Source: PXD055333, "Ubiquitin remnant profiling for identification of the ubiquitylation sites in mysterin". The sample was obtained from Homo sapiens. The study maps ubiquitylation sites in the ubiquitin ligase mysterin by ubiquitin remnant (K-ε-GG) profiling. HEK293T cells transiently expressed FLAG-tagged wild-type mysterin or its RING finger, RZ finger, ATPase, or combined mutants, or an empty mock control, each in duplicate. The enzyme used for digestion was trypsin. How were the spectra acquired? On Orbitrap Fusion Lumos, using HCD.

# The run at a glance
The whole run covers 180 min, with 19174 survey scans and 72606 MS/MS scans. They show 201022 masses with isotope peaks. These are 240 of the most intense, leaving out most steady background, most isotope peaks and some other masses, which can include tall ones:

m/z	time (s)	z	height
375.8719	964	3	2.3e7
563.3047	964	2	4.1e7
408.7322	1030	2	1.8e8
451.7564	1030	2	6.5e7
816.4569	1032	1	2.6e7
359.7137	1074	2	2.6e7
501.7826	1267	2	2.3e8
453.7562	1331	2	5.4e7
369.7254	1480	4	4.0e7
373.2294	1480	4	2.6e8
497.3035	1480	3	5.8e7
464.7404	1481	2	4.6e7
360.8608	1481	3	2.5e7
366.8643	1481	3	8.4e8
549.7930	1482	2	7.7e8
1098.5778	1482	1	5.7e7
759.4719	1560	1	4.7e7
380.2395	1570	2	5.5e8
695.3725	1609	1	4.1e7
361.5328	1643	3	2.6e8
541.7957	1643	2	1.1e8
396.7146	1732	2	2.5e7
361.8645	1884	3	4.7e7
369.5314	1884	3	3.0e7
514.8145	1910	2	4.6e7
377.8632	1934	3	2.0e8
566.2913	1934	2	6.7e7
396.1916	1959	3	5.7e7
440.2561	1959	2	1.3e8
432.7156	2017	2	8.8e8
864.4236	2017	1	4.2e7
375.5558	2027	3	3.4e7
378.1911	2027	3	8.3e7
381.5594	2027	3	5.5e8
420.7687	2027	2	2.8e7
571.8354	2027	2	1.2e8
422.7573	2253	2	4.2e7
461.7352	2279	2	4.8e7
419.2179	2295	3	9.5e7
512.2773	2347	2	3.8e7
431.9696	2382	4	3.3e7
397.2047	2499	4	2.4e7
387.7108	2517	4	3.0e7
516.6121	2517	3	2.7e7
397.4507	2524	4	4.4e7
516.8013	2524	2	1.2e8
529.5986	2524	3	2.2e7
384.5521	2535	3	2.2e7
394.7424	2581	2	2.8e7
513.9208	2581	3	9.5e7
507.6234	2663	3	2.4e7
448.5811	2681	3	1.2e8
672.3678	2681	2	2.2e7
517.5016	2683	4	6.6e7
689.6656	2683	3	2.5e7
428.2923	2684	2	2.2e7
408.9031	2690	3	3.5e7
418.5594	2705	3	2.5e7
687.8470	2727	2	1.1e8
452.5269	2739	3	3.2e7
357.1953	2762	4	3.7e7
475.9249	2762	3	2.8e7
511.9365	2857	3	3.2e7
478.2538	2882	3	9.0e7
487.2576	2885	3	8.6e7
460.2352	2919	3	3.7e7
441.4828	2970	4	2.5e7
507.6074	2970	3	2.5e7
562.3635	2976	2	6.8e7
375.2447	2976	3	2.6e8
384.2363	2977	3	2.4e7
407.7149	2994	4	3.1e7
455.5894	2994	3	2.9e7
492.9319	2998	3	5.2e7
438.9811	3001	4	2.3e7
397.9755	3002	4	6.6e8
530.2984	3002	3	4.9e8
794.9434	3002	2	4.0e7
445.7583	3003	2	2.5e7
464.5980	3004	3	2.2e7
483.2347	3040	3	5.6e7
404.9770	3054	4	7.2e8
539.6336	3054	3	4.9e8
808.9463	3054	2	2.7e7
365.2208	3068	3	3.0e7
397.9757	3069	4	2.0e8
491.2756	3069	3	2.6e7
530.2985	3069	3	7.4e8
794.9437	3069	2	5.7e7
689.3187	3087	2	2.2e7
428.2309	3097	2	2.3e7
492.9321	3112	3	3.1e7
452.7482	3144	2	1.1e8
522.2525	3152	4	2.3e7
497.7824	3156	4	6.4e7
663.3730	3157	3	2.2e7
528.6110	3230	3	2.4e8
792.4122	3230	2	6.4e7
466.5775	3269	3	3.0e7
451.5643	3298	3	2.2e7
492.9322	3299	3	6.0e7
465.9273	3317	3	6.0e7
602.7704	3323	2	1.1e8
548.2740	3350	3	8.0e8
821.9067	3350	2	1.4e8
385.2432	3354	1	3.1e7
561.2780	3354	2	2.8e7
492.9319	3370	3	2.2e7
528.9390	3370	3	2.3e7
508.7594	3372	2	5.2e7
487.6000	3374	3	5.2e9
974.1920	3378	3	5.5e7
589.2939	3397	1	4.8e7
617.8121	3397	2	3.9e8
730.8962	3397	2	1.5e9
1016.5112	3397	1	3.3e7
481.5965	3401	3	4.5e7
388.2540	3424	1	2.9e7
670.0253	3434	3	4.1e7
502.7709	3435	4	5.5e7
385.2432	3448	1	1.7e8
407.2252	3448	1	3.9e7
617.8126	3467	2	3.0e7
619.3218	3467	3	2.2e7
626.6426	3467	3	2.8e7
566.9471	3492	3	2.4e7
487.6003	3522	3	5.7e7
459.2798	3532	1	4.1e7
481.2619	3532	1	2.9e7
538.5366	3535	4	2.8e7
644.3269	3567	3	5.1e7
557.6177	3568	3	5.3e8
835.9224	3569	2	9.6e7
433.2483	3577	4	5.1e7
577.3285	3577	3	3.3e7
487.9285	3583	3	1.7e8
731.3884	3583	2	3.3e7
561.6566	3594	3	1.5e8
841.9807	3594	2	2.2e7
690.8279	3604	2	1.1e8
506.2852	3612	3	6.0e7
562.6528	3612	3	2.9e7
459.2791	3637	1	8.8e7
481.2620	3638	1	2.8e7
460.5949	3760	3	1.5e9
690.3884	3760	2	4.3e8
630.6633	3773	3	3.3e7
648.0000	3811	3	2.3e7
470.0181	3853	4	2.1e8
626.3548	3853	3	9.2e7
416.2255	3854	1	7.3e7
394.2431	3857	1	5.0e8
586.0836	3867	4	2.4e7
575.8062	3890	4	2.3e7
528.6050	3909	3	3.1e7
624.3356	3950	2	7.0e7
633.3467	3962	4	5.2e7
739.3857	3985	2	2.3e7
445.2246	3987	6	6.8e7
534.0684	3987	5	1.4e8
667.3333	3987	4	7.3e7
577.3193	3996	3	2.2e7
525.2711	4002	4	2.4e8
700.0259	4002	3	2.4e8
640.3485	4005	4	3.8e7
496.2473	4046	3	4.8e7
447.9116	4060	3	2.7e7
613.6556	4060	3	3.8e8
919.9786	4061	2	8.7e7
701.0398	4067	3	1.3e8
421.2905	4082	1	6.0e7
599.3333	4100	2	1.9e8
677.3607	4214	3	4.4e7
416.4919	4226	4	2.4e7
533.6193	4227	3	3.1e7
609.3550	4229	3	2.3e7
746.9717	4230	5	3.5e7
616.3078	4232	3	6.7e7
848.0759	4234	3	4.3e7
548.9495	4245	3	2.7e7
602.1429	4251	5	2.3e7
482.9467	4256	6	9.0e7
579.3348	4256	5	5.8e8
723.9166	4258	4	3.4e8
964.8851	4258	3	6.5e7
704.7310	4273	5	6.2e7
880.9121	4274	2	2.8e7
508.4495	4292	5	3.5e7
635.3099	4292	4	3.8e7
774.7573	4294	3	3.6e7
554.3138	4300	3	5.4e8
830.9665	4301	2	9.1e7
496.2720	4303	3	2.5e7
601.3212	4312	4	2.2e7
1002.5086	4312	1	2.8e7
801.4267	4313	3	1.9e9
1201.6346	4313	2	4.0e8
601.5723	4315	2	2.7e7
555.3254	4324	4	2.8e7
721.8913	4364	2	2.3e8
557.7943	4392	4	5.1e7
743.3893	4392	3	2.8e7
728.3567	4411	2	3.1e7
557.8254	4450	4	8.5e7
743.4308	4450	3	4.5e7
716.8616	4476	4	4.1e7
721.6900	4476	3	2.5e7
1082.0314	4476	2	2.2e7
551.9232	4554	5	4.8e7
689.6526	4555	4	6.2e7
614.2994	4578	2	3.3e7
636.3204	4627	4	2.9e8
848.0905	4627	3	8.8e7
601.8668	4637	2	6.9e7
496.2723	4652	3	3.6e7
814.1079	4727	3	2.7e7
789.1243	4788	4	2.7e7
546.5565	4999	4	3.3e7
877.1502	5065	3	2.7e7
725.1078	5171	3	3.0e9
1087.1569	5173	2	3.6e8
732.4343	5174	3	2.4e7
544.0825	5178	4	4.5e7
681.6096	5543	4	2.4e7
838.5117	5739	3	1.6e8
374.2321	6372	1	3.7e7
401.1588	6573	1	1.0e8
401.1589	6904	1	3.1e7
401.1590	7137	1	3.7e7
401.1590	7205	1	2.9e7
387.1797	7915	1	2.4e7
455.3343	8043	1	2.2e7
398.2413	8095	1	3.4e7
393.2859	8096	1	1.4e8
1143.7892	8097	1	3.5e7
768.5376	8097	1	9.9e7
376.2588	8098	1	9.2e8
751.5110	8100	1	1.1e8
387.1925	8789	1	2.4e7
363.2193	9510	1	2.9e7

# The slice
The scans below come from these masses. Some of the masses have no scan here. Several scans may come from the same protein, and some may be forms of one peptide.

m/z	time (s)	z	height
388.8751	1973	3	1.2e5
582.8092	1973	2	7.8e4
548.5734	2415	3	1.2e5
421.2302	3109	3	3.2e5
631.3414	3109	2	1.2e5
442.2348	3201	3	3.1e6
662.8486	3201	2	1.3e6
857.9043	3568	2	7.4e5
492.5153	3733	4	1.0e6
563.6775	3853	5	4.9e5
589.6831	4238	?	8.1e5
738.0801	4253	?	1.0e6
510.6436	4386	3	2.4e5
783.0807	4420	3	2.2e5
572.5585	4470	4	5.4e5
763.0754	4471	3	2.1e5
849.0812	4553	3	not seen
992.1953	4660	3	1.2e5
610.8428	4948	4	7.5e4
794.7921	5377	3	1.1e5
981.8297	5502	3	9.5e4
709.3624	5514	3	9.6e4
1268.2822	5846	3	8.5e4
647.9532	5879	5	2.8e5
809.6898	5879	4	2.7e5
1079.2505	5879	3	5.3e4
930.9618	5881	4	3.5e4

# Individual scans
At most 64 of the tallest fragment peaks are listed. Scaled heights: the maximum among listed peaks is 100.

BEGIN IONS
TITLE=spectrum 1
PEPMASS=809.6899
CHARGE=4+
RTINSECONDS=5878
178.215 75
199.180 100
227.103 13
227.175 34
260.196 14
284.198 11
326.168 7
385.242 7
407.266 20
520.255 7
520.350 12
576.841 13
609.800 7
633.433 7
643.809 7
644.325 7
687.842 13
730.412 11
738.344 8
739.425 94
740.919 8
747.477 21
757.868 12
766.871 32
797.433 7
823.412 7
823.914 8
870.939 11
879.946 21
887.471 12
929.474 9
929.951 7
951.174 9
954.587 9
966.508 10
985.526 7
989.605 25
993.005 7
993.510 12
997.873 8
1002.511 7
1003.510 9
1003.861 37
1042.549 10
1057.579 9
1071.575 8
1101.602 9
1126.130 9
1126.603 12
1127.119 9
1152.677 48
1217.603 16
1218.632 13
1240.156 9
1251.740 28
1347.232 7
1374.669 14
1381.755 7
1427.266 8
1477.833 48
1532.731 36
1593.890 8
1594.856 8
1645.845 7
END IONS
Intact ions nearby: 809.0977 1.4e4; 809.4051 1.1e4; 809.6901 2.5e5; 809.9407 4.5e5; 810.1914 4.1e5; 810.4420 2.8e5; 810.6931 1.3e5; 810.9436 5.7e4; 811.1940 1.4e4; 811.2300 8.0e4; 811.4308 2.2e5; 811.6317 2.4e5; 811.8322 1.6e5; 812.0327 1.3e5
Sequences that fit: {"LLGTSADVDIHHLASLDPEVYK[+114.0429]NLLFLK": "98%"}
Matched peaks:
199.180	a2+
739.425	y11++
1152.677	y8+
1477.833	y11+
1003.861	y26+++
227.175	b2+
1251.740	y9+
989.605	y7+
747.477	y6+
879.946	b17++
407.266	y3+
260.196	y2+
227.103	internal-PE
576.841	y8++
993.510	b19++ isotope
520.350	y4+
284.198	b3+
870.939	b17-H2O++
730.412	y11-H2O++
1042.549	b20++
1057.579	y17++
1240.156	y20++
951.174	y24+++
1126.130	y18++
385.242	b4+
985.526	b10+
326.168	internal-LDP
993.005	b19++
633.433	y5+
520.255	internal-YK[+114.0429]N
1347.232	y22++

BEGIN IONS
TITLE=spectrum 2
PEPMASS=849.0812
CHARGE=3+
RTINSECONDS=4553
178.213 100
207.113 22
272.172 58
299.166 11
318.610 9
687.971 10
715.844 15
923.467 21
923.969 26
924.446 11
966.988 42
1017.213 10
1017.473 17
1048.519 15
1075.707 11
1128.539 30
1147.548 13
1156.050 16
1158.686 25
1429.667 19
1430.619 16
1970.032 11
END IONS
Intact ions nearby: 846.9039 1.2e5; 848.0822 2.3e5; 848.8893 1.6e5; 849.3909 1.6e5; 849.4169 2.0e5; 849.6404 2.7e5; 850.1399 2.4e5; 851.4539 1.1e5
Sequences that fit: {"SFTNYSGGYSADHPVIK[+114.0429]VFWR": "90%"}
Matched peaks:
966.988	y16++
923.969	y15++ isotope
1158.686	y8+
207.113	a2+
923.467	y15++
1156.050	y19++
1048.519	y17++
1147.548	y19-NH3++

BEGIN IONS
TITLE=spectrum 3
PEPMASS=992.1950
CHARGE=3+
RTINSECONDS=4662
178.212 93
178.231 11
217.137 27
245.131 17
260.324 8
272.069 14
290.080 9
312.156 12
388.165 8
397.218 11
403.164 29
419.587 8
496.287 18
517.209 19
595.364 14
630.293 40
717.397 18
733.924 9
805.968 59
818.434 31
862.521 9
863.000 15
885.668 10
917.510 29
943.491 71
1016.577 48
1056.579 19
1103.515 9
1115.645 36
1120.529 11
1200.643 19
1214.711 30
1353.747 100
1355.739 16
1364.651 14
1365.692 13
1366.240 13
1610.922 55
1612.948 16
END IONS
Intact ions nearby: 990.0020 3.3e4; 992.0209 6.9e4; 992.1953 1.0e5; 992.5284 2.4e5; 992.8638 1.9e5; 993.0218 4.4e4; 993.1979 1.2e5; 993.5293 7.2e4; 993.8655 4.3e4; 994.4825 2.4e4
Sequences that fit: {"MLSSGVC[+57.0215]TSTVQLPGK[+114.0429]VVVVTGANTGIGK": "90%"}
Matched peaks:
805.968	y16++
1610.922	y16+
1016.577	y11+
1115.645	y12+
818.434	y9+
1214.711	y13+
917.510	y10+
217.137	a2+
1200.643	y23++
717.397	y8+
496.287	internal-PGK[+114.0429]V
245.131	b2+
1364.651	b13+
397.218	internal-PGK[+114.0429]
862.521	y17++

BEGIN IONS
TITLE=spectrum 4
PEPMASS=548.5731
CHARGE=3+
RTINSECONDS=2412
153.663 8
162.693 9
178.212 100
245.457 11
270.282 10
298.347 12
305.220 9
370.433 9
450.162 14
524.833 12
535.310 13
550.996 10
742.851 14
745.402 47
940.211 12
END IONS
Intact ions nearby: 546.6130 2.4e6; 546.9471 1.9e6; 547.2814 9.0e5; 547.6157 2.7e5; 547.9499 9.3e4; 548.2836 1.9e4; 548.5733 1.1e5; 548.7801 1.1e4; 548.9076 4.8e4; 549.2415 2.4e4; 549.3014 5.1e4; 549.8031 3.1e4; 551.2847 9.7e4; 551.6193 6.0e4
Sequences that fit: {"NSFC[+57.0215]C[+57.0215]TELNEEIK": "60%"}
Matched peaks:
745.402	y6+

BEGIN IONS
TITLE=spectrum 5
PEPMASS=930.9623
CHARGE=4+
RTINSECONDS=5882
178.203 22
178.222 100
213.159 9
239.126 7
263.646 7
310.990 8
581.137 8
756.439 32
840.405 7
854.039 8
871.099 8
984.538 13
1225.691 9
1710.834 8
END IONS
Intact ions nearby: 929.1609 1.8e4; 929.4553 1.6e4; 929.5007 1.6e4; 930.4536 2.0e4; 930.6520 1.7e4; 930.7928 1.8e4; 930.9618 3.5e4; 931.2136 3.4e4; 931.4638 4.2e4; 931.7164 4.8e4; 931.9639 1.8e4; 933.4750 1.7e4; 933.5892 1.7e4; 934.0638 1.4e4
Sequences that fit: {"VLDEDSDGISPEEHLLSGITDLC[+57.0215]LQDLPLK[+114.0429]ER": "60%"}
Matched peaks:
756.439	y5+
984.538	y7+
213.159	b2+
1225.691	y9+

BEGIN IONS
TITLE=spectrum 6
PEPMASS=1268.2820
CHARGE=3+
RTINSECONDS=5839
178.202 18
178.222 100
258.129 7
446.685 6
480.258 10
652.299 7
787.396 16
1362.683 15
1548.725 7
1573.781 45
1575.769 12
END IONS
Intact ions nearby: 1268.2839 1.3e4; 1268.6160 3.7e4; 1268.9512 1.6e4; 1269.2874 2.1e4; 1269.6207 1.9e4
Sequences that fit: {"SGFNPNQGFFK[+114.0429]TTNEGLLYPNPAAQMLVGDSFAR": "60%"}
Matched peaks:
1573.781	y15+
787.396	y15++
1362.683	y13+
480.258	y4+
652.299	y6+

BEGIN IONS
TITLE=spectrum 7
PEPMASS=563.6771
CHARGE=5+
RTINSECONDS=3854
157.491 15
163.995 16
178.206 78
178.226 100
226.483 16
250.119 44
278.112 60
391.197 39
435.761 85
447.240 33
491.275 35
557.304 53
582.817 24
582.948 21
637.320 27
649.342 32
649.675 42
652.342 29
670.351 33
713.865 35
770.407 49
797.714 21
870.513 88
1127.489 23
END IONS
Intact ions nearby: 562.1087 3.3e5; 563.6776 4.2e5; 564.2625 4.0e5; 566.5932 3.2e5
Sequences that fit: {"NYIYEDAYDKLSPENEPDLK[+114.0429]KR": "50%", "NYIYEDAYDKLSPENEPDLKK[+114.0429]R": "40%"}
The fragments leave the site open.
Matched peaks under the best match:
870.513	y6+
435.761	y6++
278.112	b2+
557.304	y8++
770.407	y12++
250.119	a2+
649.675	y15+++ isotope
391.197	b3+
713.865	y11++
491.275	y7-H2O++
447.240	y10+++
670.351	y10++
649.342	y15+++

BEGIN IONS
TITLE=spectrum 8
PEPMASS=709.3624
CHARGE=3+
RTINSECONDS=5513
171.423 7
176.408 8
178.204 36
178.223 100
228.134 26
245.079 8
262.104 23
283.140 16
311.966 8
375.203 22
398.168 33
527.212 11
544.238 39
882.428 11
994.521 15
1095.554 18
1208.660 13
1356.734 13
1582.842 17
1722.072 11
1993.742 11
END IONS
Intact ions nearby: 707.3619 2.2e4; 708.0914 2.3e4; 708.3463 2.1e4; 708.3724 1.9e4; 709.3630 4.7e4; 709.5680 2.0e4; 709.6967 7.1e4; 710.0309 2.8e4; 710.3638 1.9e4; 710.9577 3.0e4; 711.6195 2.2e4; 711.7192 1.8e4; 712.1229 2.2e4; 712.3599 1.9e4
Sequences that fit: {"LNFLTK[+114.0429]IHEMLQPGQDQ": "90%"}
Matched peaks:
544.238	y5+
398.168	internal-PGQD
228.134	b2+
262.104	y2+
375.203	b3+
1582.842	b12+
283.140	internal-QPG
527.212	y5-NH3+
245.079	y2-NH3+

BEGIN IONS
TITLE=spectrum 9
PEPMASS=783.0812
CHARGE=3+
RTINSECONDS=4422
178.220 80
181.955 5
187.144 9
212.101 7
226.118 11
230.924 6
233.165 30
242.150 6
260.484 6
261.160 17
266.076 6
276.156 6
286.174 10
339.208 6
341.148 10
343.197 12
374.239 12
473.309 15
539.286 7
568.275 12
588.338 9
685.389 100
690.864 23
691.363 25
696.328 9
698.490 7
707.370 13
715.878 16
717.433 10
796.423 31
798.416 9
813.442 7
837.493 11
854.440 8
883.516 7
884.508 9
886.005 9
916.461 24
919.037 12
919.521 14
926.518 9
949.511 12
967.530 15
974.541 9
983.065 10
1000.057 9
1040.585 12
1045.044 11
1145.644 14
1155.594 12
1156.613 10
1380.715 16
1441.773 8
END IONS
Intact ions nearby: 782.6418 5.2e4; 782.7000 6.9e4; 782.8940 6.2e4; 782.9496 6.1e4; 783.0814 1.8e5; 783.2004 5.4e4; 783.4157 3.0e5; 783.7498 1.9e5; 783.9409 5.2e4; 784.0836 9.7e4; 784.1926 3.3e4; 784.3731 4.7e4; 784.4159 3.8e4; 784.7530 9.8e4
Sequences that fit: {"IFTK[+114.0429]LSYPQDNLQPDVNLK": "99%"}
Matched peaks:
685.389	y6+
796.423	y7-NH3+
233.165	a2+
691.363	y12++ isotope
690.864	y12++
261.160	b2+
1380.715	y12+
967.530	b7+
473.309	y4+
949.511	b7-H2O+
343.197	y6++
1155.594	y10+
568.275	internal-PQDNL
374.239	y3+
1040.585	y9+
226.118	internal-PQ
717.433	b5+
341.148	internal-PQD
926.518	y8+
696.328	internal-PQDNLQ
588.338	y5+
813.442	y7+
539.286	internal-PDVNL
242.150	internal-LQ

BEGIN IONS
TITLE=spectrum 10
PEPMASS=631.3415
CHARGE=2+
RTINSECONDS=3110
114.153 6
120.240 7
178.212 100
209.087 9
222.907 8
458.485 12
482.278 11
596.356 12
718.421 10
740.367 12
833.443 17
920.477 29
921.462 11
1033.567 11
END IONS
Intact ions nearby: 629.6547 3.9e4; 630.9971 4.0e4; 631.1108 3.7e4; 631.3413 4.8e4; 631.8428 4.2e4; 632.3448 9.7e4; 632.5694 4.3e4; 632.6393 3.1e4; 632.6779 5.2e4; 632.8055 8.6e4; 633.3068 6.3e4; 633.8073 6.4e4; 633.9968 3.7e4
Sequences that fit: {"LDLSDTK[+114.0429]SIR": "90%"}
Matched peaks:
920.477	y7+
833.443	y6+
1033.567	y8+
718.421	y5+

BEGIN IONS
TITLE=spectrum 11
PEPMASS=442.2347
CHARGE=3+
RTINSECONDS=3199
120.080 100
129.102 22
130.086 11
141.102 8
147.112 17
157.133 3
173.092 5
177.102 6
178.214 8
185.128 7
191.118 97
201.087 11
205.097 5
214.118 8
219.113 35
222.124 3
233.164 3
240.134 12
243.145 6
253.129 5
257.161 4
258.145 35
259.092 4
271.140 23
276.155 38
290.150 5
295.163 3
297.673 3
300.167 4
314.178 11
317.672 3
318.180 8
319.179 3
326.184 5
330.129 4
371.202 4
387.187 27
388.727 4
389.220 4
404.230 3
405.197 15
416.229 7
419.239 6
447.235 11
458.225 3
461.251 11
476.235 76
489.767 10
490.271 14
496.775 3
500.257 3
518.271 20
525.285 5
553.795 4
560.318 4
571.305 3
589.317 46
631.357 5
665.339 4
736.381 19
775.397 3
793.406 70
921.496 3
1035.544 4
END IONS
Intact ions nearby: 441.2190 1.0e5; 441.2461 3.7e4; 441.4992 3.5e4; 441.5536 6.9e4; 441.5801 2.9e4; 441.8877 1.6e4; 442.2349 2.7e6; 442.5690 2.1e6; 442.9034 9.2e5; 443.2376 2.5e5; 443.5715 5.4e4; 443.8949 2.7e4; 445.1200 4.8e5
Sequences that fit: {"AFAK[+114.0429]GFLAEEK": "99%"}
Matched peaks:
120.080	F immonium
191.118	a2+
476.235	y4+
793.406	y7+
276.155	y2+
219.113	b2+
258.145	y2-H2O+
387.187	y3-H2O+
129.102	y1-H2O+
518.271	y8++
736.381	b6+
147.112	y1+
405.197	y3+
447.235	internal-K[+114.0429]GF
130.086	y1-NH3+
201.087	internal-AE
461.251	internal-FAK[+114.0429]
318.180	internal-GFL
416.229	b7-H2O++
185.128	internal-LA
177.102	internal-GF-CO
290.150	b3+
205.097	internal-GF
173.092	internal-AE-CO
560.318	internal-K[+114.0429]GFL
330.129	internal-AEE
1035.544	y8+
553.795	y9++
389.220	internal-GFLA
259.092	internal-EE
371.202	internal-AK[+114.0429]G
300.167	internal-K[+114.0429]G
157.133	internal-LA-CO
775.397	y7-H2O+
458.225	y4-H2O+
571.305	b5-H2O+

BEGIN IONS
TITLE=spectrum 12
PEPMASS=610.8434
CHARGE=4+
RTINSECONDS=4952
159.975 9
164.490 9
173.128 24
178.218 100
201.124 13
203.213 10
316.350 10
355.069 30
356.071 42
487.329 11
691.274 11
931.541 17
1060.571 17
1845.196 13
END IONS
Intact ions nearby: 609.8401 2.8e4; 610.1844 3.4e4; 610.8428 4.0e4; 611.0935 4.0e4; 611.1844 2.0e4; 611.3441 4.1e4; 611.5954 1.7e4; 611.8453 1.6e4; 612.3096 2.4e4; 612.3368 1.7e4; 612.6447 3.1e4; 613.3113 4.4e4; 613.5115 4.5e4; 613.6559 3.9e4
Sequences that fit: {"LSDVLKPLTDAQVEAMK[+114.0429]LGAVK": "60%"}
Matched peaks:
173.128	a2+
1060.571	y9+
931.541	y8+
201.124	b2+
487.329	y5+

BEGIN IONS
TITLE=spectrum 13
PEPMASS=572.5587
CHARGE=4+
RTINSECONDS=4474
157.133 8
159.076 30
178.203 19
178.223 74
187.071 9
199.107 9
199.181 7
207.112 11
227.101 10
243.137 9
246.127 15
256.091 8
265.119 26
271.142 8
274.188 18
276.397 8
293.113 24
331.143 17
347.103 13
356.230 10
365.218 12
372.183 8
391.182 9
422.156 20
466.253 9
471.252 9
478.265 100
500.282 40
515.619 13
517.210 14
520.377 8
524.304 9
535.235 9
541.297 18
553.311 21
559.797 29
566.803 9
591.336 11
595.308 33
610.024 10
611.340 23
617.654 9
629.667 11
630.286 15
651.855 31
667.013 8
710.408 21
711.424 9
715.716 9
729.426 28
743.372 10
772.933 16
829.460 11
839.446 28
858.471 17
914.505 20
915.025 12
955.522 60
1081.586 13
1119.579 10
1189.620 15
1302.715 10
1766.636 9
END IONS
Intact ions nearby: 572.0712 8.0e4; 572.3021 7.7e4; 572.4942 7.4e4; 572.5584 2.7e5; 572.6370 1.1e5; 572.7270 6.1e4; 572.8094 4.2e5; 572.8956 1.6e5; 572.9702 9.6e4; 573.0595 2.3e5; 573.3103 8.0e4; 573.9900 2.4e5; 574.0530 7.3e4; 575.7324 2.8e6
Sequences that fit: {"DAC[+57.0215]LGIIK[+114.0429]LAYPETKPEVR": "99%"}
Matched peaks:
478.265	y8++
955.522	y8+
500.282	y4+
595.308	y10++
651.855	y11++
159.076	a2+
559.797	y9++
729.426	y6+
553.311	y13+++
274.188	y2+
541.297	b9-NH3++
331.143	internal-C[+57.0215]LG
858.471	y7+
772.933	y12++
630.286	b6+
1189.620	y10+
517.210	b5+
515.619	y12+++
1081.586	b9-NH3+
347.103	b3+
365.218	y6++
829.460	y13++
743.372	b7+
1302.715	y11+
356.230	internal-IK[+114.0429]
610.024	y15+++
227.101	internal-PE
711.424	y6-H2O+
199.107	internal-PE-CO
187.071	b2+

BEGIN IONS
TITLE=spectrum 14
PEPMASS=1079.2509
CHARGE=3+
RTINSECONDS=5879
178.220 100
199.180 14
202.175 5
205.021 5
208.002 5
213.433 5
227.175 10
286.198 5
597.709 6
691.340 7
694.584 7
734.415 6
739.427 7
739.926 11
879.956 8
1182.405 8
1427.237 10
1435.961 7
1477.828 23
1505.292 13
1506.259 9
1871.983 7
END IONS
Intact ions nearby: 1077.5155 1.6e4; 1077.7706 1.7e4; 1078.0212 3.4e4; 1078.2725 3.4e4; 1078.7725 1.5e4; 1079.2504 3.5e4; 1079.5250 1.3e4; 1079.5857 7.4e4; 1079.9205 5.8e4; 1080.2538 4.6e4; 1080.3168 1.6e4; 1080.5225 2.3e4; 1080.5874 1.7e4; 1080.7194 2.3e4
Same neutral mass as scan 1, in a different charge state and at about the same time. Shared peaks include scan 1's b2+, b17++, y11+ and y11++.
Sequences that fit: {"LLGTSADVDIHHLASLDPEVYK[+114.0429]NLLFLK": "55%"}
Matched peaks:
1477.828	y11+
199.180	a2+
1505.292	y26++
739.926	y11++ isotope
227.175	b2+
879.956	b17++
739.427	y11++

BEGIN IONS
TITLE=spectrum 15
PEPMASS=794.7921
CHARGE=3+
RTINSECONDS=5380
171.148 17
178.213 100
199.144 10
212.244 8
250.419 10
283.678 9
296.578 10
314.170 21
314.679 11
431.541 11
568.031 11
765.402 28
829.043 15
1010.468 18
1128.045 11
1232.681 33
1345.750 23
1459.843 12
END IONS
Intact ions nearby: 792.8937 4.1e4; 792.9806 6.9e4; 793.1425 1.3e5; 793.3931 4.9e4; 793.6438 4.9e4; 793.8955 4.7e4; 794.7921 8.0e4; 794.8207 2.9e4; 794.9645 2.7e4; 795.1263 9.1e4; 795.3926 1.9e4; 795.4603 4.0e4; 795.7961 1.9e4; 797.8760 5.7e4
Sequences that fit: {"VVDLLNQAALITNDSK[+114.0429]ITVLK": "55%"}
Matched peaks:
1232.681	y10+
765.402	b7-NH3+
1345.750	y11+
314.170	b3+
171.148	a2+
199.144	b2+

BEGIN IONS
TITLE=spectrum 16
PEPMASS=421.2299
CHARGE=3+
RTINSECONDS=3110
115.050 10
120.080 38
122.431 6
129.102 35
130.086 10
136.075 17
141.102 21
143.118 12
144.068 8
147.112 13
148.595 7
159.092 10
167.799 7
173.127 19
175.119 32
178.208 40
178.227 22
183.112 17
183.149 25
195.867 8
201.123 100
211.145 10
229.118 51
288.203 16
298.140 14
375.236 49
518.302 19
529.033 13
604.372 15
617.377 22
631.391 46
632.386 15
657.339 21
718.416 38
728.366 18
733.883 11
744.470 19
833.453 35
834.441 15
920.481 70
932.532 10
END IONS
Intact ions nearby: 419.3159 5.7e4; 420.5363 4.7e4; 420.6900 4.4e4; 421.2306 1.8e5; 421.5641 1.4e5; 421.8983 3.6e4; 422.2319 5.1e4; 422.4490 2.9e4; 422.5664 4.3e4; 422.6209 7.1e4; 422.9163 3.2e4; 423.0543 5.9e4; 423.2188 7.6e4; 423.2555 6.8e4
The same neutral mass as scan 10, at another charge and at about the same time. Shared peaks include that scan's y5+, y6+ and y7+.
Sequences that fit: {"LDLSDTK[+114.0429]SIR": "99%"}
Matched peaks:
201.123	a2+
920.481	y7+
229.118	b2+
375.236	y3+
718.416	y5+
833.453	y6+
175.119	y1+
617.377	y4+
288.203	y2+

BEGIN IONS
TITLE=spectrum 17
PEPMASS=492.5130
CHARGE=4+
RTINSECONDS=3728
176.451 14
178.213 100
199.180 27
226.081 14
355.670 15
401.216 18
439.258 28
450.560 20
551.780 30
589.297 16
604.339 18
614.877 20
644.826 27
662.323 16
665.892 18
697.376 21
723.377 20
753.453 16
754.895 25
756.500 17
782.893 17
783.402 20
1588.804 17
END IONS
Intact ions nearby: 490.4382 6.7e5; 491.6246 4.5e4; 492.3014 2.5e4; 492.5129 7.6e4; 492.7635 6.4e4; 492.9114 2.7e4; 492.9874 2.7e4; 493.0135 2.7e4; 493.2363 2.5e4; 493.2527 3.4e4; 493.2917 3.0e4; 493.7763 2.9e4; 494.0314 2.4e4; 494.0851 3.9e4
Sequences that fit: no peptide assigned

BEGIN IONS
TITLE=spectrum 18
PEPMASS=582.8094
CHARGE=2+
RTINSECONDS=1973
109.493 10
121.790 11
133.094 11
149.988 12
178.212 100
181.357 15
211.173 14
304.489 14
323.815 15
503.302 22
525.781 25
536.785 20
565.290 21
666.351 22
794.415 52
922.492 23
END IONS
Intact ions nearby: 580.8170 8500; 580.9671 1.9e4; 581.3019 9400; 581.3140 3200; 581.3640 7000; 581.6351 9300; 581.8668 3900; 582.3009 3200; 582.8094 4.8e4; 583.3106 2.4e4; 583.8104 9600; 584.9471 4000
Sequences that fit: {"K[+114.0429]QQYSIQR": "99%"}
Matched peaks:
794.415	y6+
922.492	y7+
666.351	y5+
503.302	y4+

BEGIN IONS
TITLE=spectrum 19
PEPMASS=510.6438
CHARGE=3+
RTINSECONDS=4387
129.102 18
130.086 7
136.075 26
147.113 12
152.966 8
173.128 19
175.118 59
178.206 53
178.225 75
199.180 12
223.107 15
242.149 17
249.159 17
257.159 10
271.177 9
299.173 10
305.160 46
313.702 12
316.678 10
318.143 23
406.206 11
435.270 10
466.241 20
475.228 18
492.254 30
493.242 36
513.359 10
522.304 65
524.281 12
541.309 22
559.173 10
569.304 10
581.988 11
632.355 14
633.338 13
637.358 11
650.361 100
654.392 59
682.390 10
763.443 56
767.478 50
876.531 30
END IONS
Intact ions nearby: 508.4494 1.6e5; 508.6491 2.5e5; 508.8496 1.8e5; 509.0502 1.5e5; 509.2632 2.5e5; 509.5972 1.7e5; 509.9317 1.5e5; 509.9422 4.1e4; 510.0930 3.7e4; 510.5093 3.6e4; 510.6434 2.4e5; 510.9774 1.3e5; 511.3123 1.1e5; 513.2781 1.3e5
Sequences that fit: {"LK[+114.0429]NAIIIQSFIR": "99%"}
Matched peaks:
650.361	y5+
522.304	y4+
654.392	b5+
175.118	y1+
763.443	y6+
767.478	b6+
876.531	y7+
541.309	b4+
242.149	internal-IQ
632.355	y5-H2O+
633.338	y5-NH3+
524.281	b4-NH3+
316.678	y5-H2O++
435.270	y3+
299.173	internal-NAI
271.177	y2-NH3+

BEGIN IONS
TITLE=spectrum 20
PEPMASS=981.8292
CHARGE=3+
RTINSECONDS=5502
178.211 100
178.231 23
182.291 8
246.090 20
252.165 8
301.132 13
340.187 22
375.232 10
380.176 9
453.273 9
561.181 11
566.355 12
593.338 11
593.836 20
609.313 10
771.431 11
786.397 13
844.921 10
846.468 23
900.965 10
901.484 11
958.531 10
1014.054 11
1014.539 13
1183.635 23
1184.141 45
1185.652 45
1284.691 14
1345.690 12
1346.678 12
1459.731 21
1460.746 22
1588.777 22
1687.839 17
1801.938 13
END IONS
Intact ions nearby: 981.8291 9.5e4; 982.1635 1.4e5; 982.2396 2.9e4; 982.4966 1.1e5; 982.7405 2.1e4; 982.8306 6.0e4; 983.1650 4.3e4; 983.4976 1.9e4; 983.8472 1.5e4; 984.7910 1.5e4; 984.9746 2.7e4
Sequences that fit: {"GMGMNSPELLLLVENC[+57.0215]PK[+114.0429]GAETLVTR": "90%"}
Matched peaks:
1184.141	y20++ isotope
1185.652	y10+
846.468	y8+
1183.635	y20++
1588.777	y13+
1460.746	y12+ isotope
340.187	internal-PEL
1459.731	y12+
246.090	b3+
1687.839	y14+
566.355	internal-PELLL
1345.690	y11+
593.338	y10++
771.431	y7-H2O+
561.181	b6-NH3+
1014.054	y17++
900.965	y15++
375.232	y3+
453.273	internal-PELL

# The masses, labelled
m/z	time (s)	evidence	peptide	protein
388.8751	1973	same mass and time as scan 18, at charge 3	K[+114.0429]QQYSIQR	UBE3C
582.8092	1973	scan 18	K[+114.0429]QQYSIQR	UBE3C
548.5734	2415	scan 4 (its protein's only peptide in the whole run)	NSFC[+57.0215]C[+57.0215]TELNEEIK (uncertain)	SETD2, if the peptide is right (rests on one peptide)
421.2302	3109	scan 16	LDLSDTK[+114.0429]SIR	RDH11 (or a close relative)
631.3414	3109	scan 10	LDLSDTK[+114.0429]SIR	RDH11 (or a close relative)
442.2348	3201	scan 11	AFAK[+114.0429]GFLAEEK	RDH11
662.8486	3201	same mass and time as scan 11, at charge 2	AFAK[+114.0429]GFLAEEK	RDH11
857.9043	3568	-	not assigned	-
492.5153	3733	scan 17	not assigned	-
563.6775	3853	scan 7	NYIYEDAYDKLSPENEPDLK[+114.0429]KR (site uncertain)	UBE3C
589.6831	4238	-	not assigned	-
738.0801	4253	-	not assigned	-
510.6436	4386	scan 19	LK[+114.0429]NAIIIQSFIR	UBE3C
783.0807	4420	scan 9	IFTK[+114.0429]LSYPQDNLQPDVNLK	GEN1
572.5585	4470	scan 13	DAC[+57.0215]LGIIK[+114.0429]LAYPETKPEVR	UBE3C
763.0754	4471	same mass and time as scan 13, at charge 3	DAC[+57.0215]LGIIK[+114.0429]LAYPETKPEVR	UBE3C
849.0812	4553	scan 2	SFTNYSGGYSADHPVIK[+114.0429]VFWR	UBE3C
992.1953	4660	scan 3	MLSSGVC[+57.0215]TSTVQLPGK[+114.0429]VVVVTGANTGIGK	RDH11
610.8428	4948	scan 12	LSDVLKPLTDAQVEAMK[+114.0429]LGAVK (uncertain)	SYMPK, if the peptide is right
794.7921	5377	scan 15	VVDLLNQAALITNDSK[+114.0429]ITVLK (uncertain)	SYMPK, if the peptide is right
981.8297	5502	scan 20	GMGMNSPELLLLVENC[+57.0215]PK[+114.0429]GAETLVTR	SYMPK
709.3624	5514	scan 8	LNFLTK[+114.0429]IHEMLQPGQDQ	APOL2
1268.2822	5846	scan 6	SGFNPNQGFFK[+114.0429]TTNEGLLYPNPAAQMLVGDSFAR (uncertain)	UBE3C, if the peptide is right
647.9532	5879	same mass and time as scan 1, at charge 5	LLGTSADVDIHHLASLDPEVYK[+114.0429]NLLFLK	UBE3C
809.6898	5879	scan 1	LLGTSADVDIHHLASLDPEVYK[+114.0429]NLLFLK	UBE3C
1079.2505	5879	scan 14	LLGTSADVDIHHLASLDPEVYK[+114.0429]NLLFLK (uncertain)	UBE3C, if the peptide is right
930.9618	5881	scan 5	VLDEDSDGISPEEHLLSGITDLC[+57.0215]LQDLPLK[+114.0429]ER (uncertain)	GEN1, if the peptide is right

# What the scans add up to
- Scans 1, 2, 7, 13, 18 and 19: 6 peptides of Ubiquitin-protein ligase E3C (UBE3C, Q15386). These scans cover residues 46-57, 63-70, 551-569, 730-751, 847-874 and 978-998 of its 1083 residues. Scans 6 and 14 may belong here too.
- Scans 3, 10, 11 and 16: 3 peptides of Retinol dehydrogenase 11 (RDH11, Q8TC12). These scans cover residues 27-55 and 99-119 of its 318 residues. 1 of the peptides could also come from a close relative.